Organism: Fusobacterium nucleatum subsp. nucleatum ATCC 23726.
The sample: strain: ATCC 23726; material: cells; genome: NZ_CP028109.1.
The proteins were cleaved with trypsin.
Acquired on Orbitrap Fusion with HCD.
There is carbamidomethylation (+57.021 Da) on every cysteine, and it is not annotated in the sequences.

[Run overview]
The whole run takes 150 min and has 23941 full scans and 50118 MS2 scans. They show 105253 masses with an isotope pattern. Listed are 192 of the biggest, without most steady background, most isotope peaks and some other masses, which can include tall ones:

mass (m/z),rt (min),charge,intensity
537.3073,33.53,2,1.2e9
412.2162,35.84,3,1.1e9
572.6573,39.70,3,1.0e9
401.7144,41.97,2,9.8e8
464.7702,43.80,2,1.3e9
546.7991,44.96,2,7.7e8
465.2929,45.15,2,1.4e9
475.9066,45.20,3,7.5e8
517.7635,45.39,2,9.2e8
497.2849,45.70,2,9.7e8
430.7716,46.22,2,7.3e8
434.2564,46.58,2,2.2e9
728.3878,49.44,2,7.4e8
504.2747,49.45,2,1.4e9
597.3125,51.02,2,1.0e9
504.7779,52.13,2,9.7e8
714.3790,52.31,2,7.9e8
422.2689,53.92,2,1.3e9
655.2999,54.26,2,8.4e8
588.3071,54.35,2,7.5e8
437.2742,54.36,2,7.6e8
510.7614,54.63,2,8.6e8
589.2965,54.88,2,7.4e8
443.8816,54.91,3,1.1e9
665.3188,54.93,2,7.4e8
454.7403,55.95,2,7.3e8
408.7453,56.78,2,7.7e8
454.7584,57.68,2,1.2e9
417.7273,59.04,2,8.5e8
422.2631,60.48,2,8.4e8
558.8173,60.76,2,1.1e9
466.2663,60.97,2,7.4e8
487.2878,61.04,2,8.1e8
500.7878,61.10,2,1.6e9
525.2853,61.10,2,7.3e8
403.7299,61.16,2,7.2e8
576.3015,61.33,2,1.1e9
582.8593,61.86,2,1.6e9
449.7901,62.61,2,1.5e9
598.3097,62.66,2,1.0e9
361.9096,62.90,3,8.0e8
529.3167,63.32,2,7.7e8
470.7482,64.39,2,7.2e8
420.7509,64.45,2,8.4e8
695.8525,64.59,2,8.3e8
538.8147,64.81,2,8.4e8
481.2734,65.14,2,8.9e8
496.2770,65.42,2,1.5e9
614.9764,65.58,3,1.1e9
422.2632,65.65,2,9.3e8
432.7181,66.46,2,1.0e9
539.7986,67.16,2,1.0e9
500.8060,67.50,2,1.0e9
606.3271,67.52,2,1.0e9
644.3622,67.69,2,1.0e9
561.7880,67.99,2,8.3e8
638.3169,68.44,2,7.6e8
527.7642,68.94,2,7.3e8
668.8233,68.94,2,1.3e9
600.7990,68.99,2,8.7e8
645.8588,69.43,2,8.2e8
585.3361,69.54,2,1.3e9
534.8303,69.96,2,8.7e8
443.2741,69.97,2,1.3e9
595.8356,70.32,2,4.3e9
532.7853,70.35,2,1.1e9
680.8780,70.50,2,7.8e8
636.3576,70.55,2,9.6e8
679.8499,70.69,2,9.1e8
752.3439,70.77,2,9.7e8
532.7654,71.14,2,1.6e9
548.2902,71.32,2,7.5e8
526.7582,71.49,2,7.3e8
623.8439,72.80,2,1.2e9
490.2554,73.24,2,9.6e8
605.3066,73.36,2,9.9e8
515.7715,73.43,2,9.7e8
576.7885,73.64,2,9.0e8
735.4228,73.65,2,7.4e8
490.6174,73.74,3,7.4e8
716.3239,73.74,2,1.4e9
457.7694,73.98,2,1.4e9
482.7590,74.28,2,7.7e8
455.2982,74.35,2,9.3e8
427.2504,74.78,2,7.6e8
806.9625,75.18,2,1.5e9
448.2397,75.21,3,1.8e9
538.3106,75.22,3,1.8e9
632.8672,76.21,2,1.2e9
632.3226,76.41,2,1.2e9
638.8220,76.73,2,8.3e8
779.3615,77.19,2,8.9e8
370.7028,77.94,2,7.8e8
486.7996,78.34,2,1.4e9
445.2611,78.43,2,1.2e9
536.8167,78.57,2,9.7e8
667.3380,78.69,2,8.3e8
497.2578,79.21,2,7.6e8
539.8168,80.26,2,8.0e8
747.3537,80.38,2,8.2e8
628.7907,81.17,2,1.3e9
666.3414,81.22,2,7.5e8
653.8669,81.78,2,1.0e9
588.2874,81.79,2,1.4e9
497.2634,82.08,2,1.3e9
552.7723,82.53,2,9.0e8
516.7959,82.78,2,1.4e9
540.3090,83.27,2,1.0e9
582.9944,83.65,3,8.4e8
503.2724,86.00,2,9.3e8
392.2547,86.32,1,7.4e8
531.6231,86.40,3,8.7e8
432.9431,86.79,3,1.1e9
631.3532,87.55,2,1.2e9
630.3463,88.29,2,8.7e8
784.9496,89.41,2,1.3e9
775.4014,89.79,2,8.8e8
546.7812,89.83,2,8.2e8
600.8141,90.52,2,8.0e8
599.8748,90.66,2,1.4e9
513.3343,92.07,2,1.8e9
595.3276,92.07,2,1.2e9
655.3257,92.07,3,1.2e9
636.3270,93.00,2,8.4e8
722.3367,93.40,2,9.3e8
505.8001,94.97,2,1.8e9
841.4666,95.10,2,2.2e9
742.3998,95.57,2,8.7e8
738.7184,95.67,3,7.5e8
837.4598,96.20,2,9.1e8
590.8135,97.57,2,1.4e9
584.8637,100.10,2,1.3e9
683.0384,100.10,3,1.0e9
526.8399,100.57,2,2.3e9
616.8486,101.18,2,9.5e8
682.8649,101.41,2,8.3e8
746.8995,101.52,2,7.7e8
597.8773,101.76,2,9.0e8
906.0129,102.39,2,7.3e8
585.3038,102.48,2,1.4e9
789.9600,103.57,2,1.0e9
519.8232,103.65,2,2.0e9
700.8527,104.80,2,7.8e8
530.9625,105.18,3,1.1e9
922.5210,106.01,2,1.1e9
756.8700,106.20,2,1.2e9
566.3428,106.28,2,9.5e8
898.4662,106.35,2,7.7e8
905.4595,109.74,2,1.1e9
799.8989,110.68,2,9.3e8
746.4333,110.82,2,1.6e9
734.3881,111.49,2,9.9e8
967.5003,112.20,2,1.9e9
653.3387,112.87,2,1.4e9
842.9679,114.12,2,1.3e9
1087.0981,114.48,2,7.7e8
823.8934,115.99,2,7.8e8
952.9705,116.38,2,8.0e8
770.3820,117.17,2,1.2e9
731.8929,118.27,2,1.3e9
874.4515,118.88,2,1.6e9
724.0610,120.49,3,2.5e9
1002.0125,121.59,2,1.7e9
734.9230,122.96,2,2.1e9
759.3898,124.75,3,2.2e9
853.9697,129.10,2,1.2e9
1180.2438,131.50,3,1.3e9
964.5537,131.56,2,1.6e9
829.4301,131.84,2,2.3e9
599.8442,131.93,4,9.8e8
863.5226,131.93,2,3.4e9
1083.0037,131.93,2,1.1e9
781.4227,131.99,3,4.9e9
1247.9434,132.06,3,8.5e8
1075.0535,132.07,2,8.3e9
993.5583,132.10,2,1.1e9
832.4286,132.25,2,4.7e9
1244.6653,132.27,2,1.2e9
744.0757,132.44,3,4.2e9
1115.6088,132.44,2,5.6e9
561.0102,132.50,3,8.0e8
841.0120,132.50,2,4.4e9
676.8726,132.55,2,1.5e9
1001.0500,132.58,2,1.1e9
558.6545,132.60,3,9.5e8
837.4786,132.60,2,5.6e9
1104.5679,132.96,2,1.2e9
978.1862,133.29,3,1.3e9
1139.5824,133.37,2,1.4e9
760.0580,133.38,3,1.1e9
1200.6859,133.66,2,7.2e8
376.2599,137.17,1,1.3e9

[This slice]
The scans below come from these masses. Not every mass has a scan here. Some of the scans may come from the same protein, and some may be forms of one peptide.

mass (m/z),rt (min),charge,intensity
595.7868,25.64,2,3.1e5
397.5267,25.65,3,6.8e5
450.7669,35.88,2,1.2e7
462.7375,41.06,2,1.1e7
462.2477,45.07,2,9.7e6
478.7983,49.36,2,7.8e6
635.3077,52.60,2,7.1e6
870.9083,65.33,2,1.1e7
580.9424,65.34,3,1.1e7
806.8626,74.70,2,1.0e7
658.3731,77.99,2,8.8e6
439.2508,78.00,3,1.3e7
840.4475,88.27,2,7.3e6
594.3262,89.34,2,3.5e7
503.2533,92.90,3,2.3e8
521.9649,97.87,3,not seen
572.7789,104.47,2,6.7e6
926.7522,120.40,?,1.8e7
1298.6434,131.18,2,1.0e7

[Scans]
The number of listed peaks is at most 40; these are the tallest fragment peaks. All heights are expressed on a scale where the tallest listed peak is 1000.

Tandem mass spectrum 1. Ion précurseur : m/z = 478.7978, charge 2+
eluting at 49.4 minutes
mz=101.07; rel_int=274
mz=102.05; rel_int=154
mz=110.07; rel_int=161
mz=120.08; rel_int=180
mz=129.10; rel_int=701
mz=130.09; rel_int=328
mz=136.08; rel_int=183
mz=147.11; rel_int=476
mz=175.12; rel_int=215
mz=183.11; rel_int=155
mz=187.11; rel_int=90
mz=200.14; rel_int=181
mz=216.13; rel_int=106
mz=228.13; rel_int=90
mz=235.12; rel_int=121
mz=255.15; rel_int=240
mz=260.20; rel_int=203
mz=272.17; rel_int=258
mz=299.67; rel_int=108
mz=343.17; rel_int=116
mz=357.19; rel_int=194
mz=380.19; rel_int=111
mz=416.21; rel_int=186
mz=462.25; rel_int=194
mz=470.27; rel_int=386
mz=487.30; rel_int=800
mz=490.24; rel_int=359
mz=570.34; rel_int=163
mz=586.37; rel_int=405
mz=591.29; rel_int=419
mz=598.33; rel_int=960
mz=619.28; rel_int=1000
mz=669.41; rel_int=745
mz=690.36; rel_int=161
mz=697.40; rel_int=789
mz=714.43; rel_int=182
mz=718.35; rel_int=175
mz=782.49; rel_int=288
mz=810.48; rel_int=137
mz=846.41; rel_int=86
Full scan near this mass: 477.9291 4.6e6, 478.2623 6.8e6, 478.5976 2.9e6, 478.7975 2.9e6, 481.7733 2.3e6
Top hit: RAELQVLK
Estimated confidence: almost certain, 99%
Protein: Antibiotic biosynthesis monooxygenase (HMPREF0397_0842, D5RCA7)
Annotated peaks: 101.07 [immonium Q], 102.05 [immonium E], 129.10 [y1-H2O], 130.09 [y1-NH3], 147.11 [y1], 260.20 [y2], 299.67 [b5++], 357.19 [b3], 470.27 [b4], 570.34 [a5], 598.33 [b5], 669.41 [a6], 697.40 [b6], 782.49 [a7], 810.48 [b7]
Apparently also in the isolation window: REGFEVQVSKPR [z=3] - 175.12 [y1], 272.17 [y2], 343.17 [b3], 487.30 [y4], 490.24 [b4], 586.37 [y5], 619.28 [b5], 714.43 [y6], 718.35 [b6], 846.41 [b7]

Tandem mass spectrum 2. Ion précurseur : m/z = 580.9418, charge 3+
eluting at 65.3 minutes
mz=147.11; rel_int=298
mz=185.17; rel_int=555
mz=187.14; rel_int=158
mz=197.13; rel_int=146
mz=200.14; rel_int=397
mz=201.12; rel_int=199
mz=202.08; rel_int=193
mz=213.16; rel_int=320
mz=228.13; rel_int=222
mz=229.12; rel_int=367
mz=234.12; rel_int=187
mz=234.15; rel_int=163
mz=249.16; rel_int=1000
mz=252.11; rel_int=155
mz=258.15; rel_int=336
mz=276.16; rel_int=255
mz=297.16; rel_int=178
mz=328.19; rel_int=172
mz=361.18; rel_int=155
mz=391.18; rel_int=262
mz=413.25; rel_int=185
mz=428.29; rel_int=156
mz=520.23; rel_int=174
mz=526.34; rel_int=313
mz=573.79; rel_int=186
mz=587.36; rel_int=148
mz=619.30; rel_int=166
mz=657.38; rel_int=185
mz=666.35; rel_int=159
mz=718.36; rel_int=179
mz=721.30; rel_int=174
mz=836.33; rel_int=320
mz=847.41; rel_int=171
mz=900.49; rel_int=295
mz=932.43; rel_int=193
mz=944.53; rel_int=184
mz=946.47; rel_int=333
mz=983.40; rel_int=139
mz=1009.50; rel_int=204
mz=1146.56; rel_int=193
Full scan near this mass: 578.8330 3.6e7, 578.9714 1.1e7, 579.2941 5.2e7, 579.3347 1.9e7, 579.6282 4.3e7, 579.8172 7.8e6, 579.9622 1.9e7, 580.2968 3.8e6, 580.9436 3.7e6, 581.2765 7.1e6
Top hit: KGQVLMTFDDDETNK
Estimated confidence: almost certain, 99%
Protein: Efflux transporter, RND family, MFP subunit (HMPREF0397_1343, D5RDQ8)
Annotated peaks: 147.11 [y1], 297.16 [b3-NH3], 413.25 [b4], 526.34 [b5], 657.38 [b6], 721.30 [y6], 836.33 [y7], 983.40 [y8]

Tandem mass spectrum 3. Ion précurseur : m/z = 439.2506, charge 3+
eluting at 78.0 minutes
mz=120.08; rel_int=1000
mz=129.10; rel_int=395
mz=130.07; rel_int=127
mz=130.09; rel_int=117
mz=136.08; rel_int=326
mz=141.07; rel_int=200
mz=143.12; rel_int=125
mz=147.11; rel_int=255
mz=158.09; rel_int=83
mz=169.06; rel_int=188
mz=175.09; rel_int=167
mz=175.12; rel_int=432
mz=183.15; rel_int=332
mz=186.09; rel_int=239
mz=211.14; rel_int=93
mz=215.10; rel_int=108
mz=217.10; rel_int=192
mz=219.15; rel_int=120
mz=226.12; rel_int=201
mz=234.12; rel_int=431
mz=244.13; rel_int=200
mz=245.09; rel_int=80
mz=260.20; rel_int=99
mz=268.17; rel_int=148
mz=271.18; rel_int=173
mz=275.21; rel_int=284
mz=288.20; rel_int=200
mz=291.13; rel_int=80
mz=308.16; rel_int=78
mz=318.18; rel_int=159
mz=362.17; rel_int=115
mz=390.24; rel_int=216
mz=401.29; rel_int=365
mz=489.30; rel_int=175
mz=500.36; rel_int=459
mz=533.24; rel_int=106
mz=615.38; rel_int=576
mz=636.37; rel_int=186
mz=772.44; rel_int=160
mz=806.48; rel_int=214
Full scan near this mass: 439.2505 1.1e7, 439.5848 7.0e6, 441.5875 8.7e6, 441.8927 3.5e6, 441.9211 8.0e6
Top hit: ANNPIGIFVDKK
Estimated confidence: almost certain, 99%
Protein: Efflux transporter, RND family, MFP subunit (HMPREF0397_1343, D5RDQ8)
Annotated peaks: 120.08 [immonium F], 129.10 [y1-H2O], 130.09 [y1-NH3], 147.11 [y1], 158.09 [a2], 169.06 [b2-NH3], 186.09 [b2], 268.17 [internal-PIG], 275.21 [y2], 318.18 [internal-GIF], 362.17 [internal-FVD], 390.24 [y3], 489.30 [y4], 636.37 [y5], 806.48 [y7]

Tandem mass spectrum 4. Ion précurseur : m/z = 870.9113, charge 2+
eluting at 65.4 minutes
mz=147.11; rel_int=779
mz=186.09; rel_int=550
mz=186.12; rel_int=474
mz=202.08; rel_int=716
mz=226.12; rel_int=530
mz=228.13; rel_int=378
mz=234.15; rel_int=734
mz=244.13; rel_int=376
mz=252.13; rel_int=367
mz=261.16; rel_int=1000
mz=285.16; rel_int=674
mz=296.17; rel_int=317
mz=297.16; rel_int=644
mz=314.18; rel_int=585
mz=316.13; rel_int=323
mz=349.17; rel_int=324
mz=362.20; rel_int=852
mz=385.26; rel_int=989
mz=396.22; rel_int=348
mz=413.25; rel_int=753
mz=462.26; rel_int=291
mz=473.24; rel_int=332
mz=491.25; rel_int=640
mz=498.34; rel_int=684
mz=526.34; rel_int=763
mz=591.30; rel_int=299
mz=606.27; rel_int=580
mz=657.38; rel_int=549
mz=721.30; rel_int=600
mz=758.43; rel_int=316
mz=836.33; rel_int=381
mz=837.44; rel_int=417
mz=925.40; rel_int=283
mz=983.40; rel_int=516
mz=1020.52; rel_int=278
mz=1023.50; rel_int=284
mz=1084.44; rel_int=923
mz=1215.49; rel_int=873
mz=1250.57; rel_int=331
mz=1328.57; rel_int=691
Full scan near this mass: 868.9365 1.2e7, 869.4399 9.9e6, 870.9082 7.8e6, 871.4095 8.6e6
The same neutral mass as scan 2, at another charge and at about the same time. Shared peaks include scan 2's b4, b5, b6, y1, y6, y7 and y8.
Top hit: KGQVLMTFDDDETNK
Estimated confidence: almost certain, 99%
Protein: Efflux transporter, RND family, MFP subunit (HMPREF0397_1343, D5RDQ8)
Annotated peaks: 147.11 [y1], 186.09 [internal-GQ], 186.12 [b2], 228.13 [internal-QV], 244.13 [y2-NH3], 261.16 [y2], 285.16 [internal-GQV], 296.17 [b3-H2O], 297.16 [b3-NH3], 314.18 [b3], 362.20 [y3], 385.26 [a4], 396.22 [b4-NH3], 413.25 [b4], 473.24 [y4-H2O], 491.25 [y4], 498.34 [a5], 526.34 [b5], 606.27 [y5], 657.38 [b6], 721.30 [y6], 758.43 [b7], 836.33 [y7], 983.40 [y8], 1020.52 [b9], 1084.44 [y9], 1215.49 [y10], 1250.57 [b11], 1328.57 [y11]

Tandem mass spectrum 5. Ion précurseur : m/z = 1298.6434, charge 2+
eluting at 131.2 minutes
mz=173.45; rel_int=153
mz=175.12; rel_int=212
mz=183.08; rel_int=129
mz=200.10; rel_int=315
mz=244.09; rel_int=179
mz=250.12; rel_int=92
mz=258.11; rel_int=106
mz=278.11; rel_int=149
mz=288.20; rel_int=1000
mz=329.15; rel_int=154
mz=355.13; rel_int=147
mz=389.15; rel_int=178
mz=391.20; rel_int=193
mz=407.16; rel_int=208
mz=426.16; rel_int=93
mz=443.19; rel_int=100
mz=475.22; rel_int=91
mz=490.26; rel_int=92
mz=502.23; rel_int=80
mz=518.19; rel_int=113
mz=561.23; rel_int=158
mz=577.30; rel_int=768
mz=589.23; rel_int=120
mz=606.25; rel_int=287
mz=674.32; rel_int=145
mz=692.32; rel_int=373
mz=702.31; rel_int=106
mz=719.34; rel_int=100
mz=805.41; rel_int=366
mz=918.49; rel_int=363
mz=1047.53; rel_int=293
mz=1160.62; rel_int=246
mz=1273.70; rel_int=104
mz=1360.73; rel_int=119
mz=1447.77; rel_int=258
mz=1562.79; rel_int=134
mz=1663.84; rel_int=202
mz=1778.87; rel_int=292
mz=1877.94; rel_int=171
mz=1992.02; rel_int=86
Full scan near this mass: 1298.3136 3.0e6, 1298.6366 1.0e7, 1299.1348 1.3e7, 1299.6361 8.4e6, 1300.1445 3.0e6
Top hit: AQENYLVDTDSSLLEIIDSSDLR
Estimated confidence: highly likely, 90%
Protein: Efflux transporter, RND family, MFP subunit (HMPREF0397_1343, D5RDQ8)
Annotated peaks: 175.12 [y1], 183.08 [b2-NH3], 200.10 [b2], 244.09 [internal-EN], 250.12 [internal-NY-CO], 258.11 [internal-QE], 278.11 [internal-NY], 288.20 [y2], 329.15 [b3], 389.15 [internal-ENY-H2O], 391.20 [internal-NYL], 407.16 [internal-ENY], 426.16 [b4-NH3], 443.19 [b4], 490.26 [y4], 577.30 [y5], 589.23 [b5-NH3], 606.25 [b5], 674.32 [y6-H2O], 692.32 [y6], 702.31 [b6-NH3], 719.34 [b6], 805.41 [y7], 918.49 [y8], 1047.53 [y9], 1160.62 [y10], 1273.70 [y11], 1360.73 [y12], 1447.77 [y13], 1562.79 [y14], 1663.84 [y15], 1778.87 [y16], 1877.94 [y17]

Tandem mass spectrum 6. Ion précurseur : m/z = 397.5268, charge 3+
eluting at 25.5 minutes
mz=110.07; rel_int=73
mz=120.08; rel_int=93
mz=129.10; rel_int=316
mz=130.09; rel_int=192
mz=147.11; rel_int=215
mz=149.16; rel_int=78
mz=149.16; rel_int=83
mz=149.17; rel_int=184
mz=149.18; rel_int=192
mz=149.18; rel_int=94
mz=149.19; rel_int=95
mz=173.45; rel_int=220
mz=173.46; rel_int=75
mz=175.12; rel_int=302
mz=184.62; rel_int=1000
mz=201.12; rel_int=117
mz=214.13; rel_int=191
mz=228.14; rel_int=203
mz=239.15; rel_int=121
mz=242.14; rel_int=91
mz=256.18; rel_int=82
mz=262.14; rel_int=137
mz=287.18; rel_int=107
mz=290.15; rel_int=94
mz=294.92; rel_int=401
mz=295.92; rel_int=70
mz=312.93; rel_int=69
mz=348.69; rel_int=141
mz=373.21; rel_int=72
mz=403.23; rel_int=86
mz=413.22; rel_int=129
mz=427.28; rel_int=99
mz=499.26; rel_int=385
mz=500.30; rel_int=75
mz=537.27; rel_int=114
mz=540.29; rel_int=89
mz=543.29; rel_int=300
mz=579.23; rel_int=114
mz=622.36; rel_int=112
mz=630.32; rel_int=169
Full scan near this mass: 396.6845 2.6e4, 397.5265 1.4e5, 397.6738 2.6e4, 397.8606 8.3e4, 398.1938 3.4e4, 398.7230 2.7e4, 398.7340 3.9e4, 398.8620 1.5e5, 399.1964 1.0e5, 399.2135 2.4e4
Top hit: VRQDISDDDK
Estimated confidence: almost certain, 99%
Protein: Efflux transporter, RND family, MFP subunit (HMPREF0397_1343, D5RDQ8)
Annotated peaks: 120.08 [b2-NH3++], 129.10 [y1-H2O], 130.09 [y1-NH3], 147.11 [y1], 239.15 [b2-NH3], 256.18 [b2], 262.14 [y2], 499.26 [b4], 579.23 [y5]

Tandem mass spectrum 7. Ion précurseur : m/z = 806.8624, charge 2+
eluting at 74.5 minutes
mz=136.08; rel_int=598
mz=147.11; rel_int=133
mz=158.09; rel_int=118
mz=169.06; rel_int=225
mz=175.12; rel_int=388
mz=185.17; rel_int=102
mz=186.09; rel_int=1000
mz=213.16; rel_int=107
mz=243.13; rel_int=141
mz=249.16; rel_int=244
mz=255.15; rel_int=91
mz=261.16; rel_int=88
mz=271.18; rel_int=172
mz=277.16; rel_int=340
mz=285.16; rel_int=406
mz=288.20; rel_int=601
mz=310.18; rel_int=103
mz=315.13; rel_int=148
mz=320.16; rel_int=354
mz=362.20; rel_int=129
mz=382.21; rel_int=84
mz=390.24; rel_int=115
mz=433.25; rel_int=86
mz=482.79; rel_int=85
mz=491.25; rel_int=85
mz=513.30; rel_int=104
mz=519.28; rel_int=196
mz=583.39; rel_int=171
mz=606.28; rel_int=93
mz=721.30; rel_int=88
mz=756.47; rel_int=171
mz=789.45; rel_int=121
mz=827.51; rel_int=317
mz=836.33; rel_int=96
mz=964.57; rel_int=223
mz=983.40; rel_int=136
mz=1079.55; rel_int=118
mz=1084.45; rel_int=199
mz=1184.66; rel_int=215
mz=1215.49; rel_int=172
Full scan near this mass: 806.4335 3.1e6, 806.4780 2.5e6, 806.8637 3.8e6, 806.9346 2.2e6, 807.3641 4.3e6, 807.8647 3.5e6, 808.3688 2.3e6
Compared with scan 2, this peptide measures about 128.09 Da lighter. The peaks in common include scan 2's y1, y6, y7 and y8. Shifted by that mass: scan 2's b4 to 285.16 (b3 here).
Top hit: GQVLMTFDDDETNK
Estimated confidence: almost certain, 99%
Protein: Efflux transporter, RND family, MFP subunit (HMPREF0397_1343, D5RDQ8)
Annotated peaks: 147.11 [y1], 158.09 [a2], 169.06 [b2-NH3], 186.09 [b2], 261.16 [y2], 285.16 [b3], 362.20 [y3], 491.25 [y4], 606.28 [y5], 721.30 [y6], 836.33 [y7], 983.40 [y8], 1084.45 [y9], 1215.49 [y10]
Apparently also in the isolation window: ANELGYHAQVILAGR [z=2] - 175.12 [y1], 315.13 [b3], 756.47 [y7], 827.51 [y8], 964.57 [y9], 1184.66 [y11]

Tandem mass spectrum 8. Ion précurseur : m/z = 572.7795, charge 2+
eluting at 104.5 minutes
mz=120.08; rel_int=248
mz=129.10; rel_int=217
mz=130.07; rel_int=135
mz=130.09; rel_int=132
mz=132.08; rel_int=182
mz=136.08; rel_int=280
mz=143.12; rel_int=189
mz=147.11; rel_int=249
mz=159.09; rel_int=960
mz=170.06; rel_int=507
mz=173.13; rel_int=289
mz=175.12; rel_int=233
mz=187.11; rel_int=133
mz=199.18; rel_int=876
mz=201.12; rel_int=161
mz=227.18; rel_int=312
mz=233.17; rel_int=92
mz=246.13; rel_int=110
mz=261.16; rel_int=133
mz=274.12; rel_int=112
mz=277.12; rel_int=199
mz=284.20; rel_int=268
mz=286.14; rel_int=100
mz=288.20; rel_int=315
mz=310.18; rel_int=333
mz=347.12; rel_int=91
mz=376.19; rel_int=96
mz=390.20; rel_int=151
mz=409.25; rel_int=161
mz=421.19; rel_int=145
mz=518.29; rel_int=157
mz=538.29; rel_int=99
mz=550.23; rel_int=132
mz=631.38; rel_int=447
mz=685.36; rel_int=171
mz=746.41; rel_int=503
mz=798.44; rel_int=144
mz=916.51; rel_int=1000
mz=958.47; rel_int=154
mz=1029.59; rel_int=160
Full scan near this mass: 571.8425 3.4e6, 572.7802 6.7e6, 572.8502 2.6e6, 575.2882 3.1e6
Top hit: WCLFEVYK
Estimated confidence: almost certain, 99%
Protein: Antibiotic biosynthesis monooxygenase (HMPREF0397_0842, D5RCA7)
Annotated peaks: 120.08 [immonium F], 129.10 [y1-H2O], 130.09 [y1-NH3], 136.08 [immonium Y], 147.11 [y1], 159.09 [immonium W], 310.18 [y2], 347.12 [b2], 376.19 [internal-FEV], 390.20 [internal-LFE], 409.25 [y3], 421.19 [internal-CLF], 538.29 [y4], 550.23 [internal-CLFE], 685.36 [y5], 798.44 [y6], 958.47 [y7]
Apparently also in the isolation window: ILGIDITELR [z=2] - 175.12 [y1], 227.18 [b2], 284.20 [b3], 288.20 [y2], 518.29 [y4], 631.38 [y5], 746.41 [y6], 916.51 [y8], 1029.59 [y9]

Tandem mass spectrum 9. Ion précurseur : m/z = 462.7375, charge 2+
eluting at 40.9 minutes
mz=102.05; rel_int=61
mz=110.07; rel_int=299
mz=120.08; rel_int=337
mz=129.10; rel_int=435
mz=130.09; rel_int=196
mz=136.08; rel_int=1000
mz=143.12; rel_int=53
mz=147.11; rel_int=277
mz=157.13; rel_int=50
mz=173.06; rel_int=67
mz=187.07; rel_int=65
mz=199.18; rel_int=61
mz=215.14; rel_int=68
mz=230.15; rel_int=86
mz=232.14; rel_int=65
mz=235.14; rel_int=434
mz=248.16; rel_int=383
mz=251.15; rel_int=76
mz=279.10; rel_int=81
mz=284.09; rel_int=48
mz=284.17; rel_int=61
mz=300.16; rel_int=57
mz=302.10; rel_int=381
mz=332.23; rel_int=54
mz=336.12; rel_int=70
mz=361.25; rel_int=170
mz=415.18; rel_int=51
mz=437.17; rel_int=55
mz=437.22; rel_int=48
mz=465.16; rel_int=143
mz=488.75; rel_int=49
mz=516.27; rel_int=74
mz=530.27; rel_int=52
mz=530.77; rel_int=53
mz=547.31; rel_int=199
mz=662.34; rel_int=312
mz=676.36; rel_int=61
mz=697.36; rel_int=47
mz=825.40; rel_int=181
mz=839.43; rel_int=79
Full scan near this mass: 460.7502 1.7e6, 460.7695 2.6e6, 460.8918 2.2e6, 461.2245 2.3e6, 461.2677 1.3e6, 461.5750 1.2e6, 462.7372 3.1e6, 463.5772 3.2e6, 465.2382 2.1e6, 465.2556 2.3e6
Top hit: VYDGEITK
Estimated confidence: almost certain, 99%
Protein: Efflux transporter, RND family, MFP subunit (HMPREF0397_1343, D5RDQ8)
Annotated peaks: 102.05 [immonium E], 129.10 [y1-H2O], 130.09 [y1-NH3], 136.08 [immonium Y], 147.11 [y1], 173.06 [internal-DG], 187.07 [internal-GE], 215.14 [internal-IT], 230.15 [y2-H2O], 235.14 [a2], 248.16 [y2], 279.10 [internal-YD], 284.09 [internal-DGE-H2O], 300.16 [internal-GEI], 302.10 [internal-DGE], 336.12 [internal-YDG], 361.25 [y3], 415.18 [internal-DGEI], 465.16 [internal-YDGE], 547.31 [y5], 662.34 [y6], 825.40 [y7]

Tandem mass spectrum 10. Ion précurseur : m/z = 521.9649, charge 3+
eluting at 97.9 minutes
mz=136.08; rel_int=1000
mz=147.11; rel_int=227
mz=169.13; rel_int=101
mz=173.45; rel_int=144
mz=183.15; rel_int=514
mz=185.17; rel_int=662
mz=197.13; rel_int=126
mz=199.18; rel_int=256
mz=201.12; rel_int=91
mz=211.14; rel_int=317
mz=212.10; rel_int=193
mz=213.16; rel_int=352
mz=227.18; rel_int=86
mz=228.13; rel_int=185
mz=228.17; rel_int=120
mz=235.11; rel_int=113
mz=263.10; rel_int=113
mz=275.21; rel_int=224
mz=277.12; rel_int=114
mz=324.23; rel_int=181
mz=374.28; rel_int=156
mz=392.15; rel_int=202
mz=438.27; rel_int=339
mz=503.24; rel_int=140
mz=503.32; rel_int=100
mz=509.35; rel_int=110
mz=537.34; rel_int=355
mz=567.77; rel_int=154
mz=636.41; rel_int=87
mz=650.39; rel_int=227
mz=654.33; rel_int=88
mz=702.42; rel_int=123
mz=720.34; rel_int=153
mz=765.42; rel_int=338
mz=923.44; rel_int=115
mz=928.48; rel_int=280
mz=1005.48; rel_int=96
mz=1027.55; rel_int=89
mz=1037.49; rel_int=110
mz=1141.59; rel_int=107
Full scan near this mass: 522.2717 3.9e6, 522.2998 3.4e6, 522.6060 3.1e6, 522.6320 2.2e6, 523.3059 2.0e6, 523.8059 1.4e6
Top hit: VPILNVYDFEVKK
Estimated confidence: almost certain, 99%
Protein: Antibiotic biosynthesis monooxygenase (HMPREF0397_0842, D5RCA7)
Annotated peaks: 136.08 [immonium Y], 147.11 [y1], 169.13 [a2], 183.15 [internal-PI-CO], 197.13 [b2], 199.18 [internal-IL-CO], 211.14 [internal-PI], 227.18 [internal-IL], 228.13 [internal-LN], 228.17 [internal-VK], 235.11 [internal-DF-CO], 263.10 [internal-DF], 275.21 [y2], 277.12 [internal-FE], 324.23 [internal-PIL], 374.28 [y3], 392.15 [internal-DFE], 438.27 [internal-PILN], 503.32 [y4], 509.35 [a5], 537.34 [b5], 636.41 [b6], 650.39 [y5], 765.42 [y6], 928.48 [y7], 1027.55 [y8], 1141.59 [y9]

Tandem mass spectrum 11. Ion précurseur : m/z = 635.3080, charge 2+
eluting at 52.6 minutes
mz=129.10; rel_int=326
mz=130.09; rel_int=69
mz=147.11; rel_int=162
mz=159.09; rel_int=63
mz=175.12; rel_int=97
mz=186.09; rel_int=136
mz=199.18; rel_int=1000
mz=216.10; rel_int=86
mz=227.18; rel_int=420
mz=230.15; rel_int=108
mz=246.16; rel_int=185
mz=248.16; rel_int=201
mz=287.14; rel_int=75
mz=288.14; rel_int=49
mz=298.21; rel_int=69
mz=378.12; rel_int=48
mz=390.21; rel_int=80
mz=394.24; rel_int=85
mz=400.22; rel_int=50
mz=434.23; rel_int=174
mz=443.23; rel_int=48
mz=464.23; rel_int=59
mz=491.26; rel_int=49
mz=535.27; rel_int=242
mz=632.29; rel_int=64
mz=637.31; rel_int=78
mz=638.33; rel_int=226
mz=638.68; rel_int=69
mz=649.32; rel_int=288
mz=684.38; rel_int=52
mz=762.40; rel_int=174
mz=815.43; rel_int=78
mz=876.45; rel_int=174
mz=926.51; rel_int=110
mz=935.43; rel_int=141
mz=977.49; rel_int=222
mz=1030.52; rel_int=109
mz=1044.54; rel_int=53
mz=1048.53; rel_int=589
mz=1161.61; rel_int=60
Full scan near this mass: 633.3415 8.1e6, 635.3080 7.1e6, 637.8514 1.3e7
Top hit: unidentified

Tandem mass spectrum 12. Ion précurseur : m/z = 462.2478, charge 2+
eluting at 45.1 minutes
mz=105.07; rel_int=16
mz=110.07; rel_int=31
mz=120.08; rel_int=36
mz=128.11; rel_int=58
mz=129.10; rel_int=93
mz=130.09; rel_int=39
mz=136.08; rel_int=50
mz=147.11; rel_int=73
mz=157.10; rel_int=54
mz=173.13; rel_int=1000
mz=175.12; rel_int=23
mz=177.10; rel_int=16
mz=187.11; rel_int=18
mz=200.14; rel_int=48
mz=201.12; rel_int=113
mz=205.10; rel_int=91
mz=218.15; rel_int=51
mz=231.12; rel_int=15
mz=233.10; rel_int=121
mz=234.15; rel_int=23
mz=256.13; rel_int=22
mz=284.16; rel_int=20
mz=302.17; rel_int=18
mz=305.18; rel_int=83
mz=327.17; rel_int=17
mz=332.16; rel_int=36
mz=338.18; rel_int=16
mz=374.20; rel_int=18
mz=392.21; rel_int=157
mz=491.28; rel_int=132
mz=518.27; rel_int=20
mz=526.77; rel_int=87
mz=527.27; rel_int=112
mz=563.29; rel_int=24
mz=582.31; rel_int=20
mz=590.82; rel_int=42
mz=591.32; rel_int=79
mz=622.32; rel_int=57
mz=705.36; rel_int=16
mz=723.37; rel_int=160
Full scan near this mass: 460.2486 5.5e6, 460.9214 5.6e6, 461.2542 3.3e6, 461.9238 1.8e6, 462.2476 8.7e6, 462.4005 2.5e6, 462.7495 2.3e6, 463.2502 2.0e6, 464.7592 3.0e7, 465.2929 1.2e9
Top hit: no confident match

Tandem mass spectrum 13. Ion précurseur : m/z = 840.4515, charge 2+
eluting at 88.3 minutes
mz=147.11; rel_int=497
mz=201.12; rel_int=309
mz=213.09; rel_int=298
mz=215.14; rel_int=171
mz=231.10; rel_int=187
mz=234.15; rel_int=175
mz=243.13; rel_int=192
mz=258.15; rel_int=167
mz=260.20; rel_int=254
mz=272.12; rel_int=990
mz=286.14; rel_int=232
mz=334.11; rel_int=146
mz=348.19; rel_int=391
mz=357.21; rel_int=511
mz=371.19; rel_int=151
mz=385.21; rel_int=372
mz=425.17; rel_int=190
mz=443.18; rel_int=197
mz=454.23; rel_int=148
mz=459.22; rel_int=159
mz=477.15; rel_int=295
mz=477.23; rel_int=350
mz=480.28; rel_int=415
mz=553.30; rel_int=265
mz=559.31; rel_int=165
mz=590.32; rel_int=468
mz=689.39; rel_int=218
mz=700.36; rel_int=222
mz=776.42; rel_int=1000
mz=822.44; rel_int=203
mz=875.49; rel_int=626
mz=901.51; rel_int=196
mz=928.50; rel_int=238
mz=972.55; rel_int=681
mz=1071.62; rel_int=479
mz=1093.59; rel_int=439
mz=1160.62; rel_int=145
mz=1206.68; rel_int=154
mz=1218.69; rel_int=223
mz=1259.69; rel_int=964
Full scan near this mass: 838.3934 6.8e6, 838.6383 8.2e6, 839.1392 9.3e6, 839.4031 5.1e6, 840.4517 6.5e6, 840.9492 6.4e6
Top hit: KTDEIGTLNLN[Deamidated]GYIK
Estimated confidence: more likely than not, 80%
Protein: Efflux transporter, RND family, MFP subunit (HMPREF0397_1343, D5RDQ8), if the peptide is right
Annotated peaks: 147.11 [y1], 260.20 [y2], 480.28 [y4], 822.44 [y7], 1093.59 [y10], 1206.68 [y11]

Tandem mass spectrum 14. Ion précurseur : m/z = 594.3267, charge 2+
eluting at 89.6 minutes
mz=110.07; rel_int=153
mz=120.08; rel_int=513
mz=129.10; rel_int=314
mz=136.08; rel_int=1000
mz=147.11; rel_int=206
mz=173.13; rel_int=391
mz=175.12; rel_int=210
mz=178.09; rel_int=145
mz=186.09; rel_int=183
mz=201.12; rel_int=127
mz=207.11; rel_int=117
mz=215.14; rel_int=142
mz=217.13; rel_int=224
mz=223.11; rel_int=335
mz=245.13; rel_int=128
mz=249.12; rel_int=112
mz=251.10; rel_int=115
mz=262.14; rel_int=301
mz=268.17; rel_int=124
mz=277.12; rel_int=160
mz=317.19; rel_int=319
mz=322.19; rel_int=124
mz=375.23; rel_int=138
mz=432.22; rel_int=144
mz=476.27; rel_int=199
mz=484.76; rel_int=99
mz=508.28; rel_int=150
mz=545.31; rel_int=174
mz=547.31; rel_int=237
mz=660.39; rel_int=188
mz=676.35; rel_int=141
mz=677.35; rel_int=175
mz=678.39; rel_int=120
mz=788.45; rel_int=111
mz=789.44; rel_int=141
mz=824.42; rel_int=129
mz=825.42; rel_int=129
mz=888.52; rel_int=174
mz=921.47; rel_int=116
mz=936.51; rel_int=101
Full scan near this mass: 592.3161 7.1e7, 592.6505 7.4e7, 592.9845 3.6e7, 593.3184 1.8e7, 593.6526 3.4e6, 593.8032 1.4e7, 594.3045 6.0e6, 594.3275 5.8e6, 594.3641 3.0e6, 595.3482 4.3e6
Relative to scan 3, this peptide measures about 128.09 Da lighter. Recurring here: scan 3's b2 and y1. Moved by the same mass: scan 3's y3 to 262.14 (y2 here), y5 to 508.28 (y4 here), y7 to 678.39 (y6 here).
Top hit: ANNPIGIFVDK
Estimated confidence: almost certain, 99%
Protein: Efflux transporter, RND family, MFP subunit (HMPREF0397_1343, D5RDQ8)
Annotated peaks: 120.08 [immonium F], 129.10 [y1-H2O], 147.11 [y1], 186.09 [b2], 262.14 [y2], 268.17 [internal-PIG], 508.28 [y4], 678.39 [y6], 888.52 [y8]

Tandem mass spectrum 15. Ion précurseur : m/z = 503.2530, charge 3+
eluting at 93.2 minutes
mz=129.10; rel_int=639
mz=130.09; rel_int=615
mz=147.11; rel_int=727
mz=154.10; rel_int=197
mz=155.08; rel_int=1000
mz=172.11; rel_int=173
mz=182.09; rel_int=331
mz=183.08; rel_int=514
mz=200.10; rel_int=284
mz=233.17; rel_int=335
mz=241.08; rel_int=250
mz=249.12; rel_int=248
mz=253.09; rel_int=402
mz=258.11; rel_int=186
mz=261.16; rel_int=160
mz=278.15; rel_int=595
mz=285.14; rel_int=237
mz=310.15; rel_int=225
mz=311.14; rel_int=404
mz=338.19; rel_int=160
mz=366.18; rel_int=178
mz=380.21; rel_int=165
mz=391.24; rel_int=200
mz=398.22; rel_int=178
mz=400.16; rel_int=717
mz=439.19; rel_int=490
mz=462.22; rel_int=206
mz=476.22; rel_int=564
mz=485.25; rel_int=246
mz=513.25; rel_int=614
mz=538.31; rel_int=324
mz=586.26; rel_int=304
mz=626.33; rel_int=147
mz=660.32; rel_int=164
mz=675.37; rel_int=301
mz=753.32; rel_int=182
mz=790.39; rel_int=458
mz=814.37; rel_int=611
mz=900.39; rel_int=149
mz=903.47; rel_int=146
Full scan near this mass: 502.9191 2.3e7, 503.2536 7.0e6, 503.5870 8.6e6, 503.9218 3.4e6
Top hit: unknown

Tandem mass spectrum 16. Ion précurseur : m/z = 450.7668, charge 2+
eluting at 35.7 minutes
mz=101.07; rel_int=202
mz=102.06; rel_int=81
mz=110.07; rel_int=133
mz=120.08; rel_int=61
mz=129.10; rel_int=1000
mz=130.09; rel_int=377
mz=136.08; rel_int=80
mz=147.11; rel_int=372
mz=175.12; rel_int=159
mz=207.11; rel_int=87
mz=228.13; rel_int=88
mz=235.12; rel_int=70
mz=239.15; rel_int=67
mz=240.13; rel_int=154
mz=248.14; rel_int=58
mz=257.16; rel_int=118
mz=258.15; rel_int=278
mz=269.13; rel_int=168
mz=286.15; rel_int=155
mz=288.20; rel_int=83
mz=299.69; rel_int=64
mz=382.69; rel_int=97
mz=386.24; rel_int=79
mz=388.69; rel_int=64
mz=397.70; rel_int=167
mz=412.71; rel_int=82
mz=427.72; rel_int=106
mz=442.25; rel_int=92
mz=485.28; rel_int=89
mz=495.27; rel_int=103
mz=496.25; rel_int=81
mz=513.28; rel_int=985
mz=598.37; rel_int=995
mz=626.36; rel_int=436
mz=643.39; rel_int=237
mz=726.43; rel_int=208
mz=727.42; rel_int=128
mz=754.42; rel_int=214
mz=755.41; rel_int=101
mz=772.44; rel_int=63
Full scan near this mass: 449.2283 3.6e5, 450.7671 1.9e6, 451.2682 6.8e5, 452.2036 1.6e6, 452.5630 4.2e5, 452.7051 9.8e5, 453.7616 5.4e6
Top hit: ERINLQK
Estimated confidence: almost certain, 99%
Protein: Efflux transporter, RND family, MFP subunit (HMPREF0397_1343, D5RDQ8)
Annotated peaks: 101.07 [immonium Q], 102.06 [a1], 129.10 [y1-H2O], 130.09 [y1-NH3], 147.11 [y1], 228.13 [internal-IN], 248.14 [b4-H2O++], 257.16 [y2-H2O], 258.15 [y2-NH3], 269.13 [b2-NH3], 286.15 [b2], 442.25 [p-NH3++], 485.28 [a4], 495.27 [b4-H2O], 496.25 [b4-NH3], 513.28 [b4], 598.37 [a5], 626.36 [b5], 726.43 [a6], 754.42 [b6]

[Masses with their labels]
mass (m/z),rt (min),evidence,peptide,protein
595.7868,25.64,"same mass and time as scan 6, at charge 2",VRQDISDDDK,"Efflux transporter, RND family, MFP subunit (D5RDQ8)"
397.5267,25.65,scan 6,VRQDISDDDK,"Efflux transporter, RND family, MFP subunit (D5RDQ8)"
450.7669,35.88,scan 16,ERINLQK,"Efflux transporter, RND family, MFP subunit (D5RDQ8)"
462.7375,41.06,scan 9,VYDGEITK,"Efflux transporter, RND family, MFP subunit (D5RDQ8)"
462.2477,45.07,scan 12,unlabelled,-
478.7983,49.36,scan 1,RAELQVLK,Antibiotic biosynthesis monooxygenase (D5RCA7)
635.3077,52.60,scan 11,unlabelled,-
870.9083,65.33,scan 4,KGQVLMTFDDDETNK,"Efflux transporter, RND family, MFP subunit (D5RDQ8)"
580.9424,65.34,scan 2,KGQVLMTFDDDETNK,"Efflux transporter, RND family, MFP subunit (D5RDQ8)"
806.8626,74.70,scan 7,GQVLMTFDDDETNK,"Efflux transporter, RND family, MFP subunit (D5RDQ8)"
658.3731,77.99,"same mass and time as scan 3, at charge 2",ANNPIGIFVDKK,"Efflux transporter, RND family, MFP subunit (D5RDQ8)"
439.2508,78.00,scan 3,ANNPIGIFVDKK,"Efflux transporter, RND family, MFP subunit (D5RDQ8)"
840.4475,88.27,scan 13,KTDEIGTLNLN[Deamidated]GYIK (uncertain),"Efflux transporter, RND family, MFP subunit (D5RDQ8), if the peptide is right"
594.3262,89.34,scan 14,ANNPIGIFVDK,"Efflux transporter, RND family, MFP subunit (D5RDQ8)"
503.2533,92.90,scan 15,unlabelled,-
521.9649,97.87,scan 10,VPILNVYDFEVKK,Antibiotic biosynthesis monooxygenase (D5RCA7)
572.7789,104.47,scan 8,WCLFEVYK,Antibiotic biosynthesis monooxygenase (D5RCA7)
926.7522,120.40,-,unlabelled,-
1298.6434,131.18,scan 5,AQENYLVDTDSSLLEIIDSSDLR,"Efflux transporter, RND family, MFP subunit (D5RDQ8)"

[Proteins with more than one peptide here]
- Scans 1, 8 and 10: 3 peptides of Antibiotic biosynthesis monooxygenase (HMPREF0397_0842, D5RCA7). These scans cover residues 20-32, 177-184 and 214-221 of its 234 residues.
- Scans 2, 3, 4, 5, 6, 7, 9, 14 and 16: 8 peptides of Efflux transporter, RND family, MFP subunit (HMPREF0397_1343, D5RDQ8). These scans cover residues 62-73, 89-103, 111-117, 180-202 and 223-240 of its 380 residues. Scan 13 may belong here too.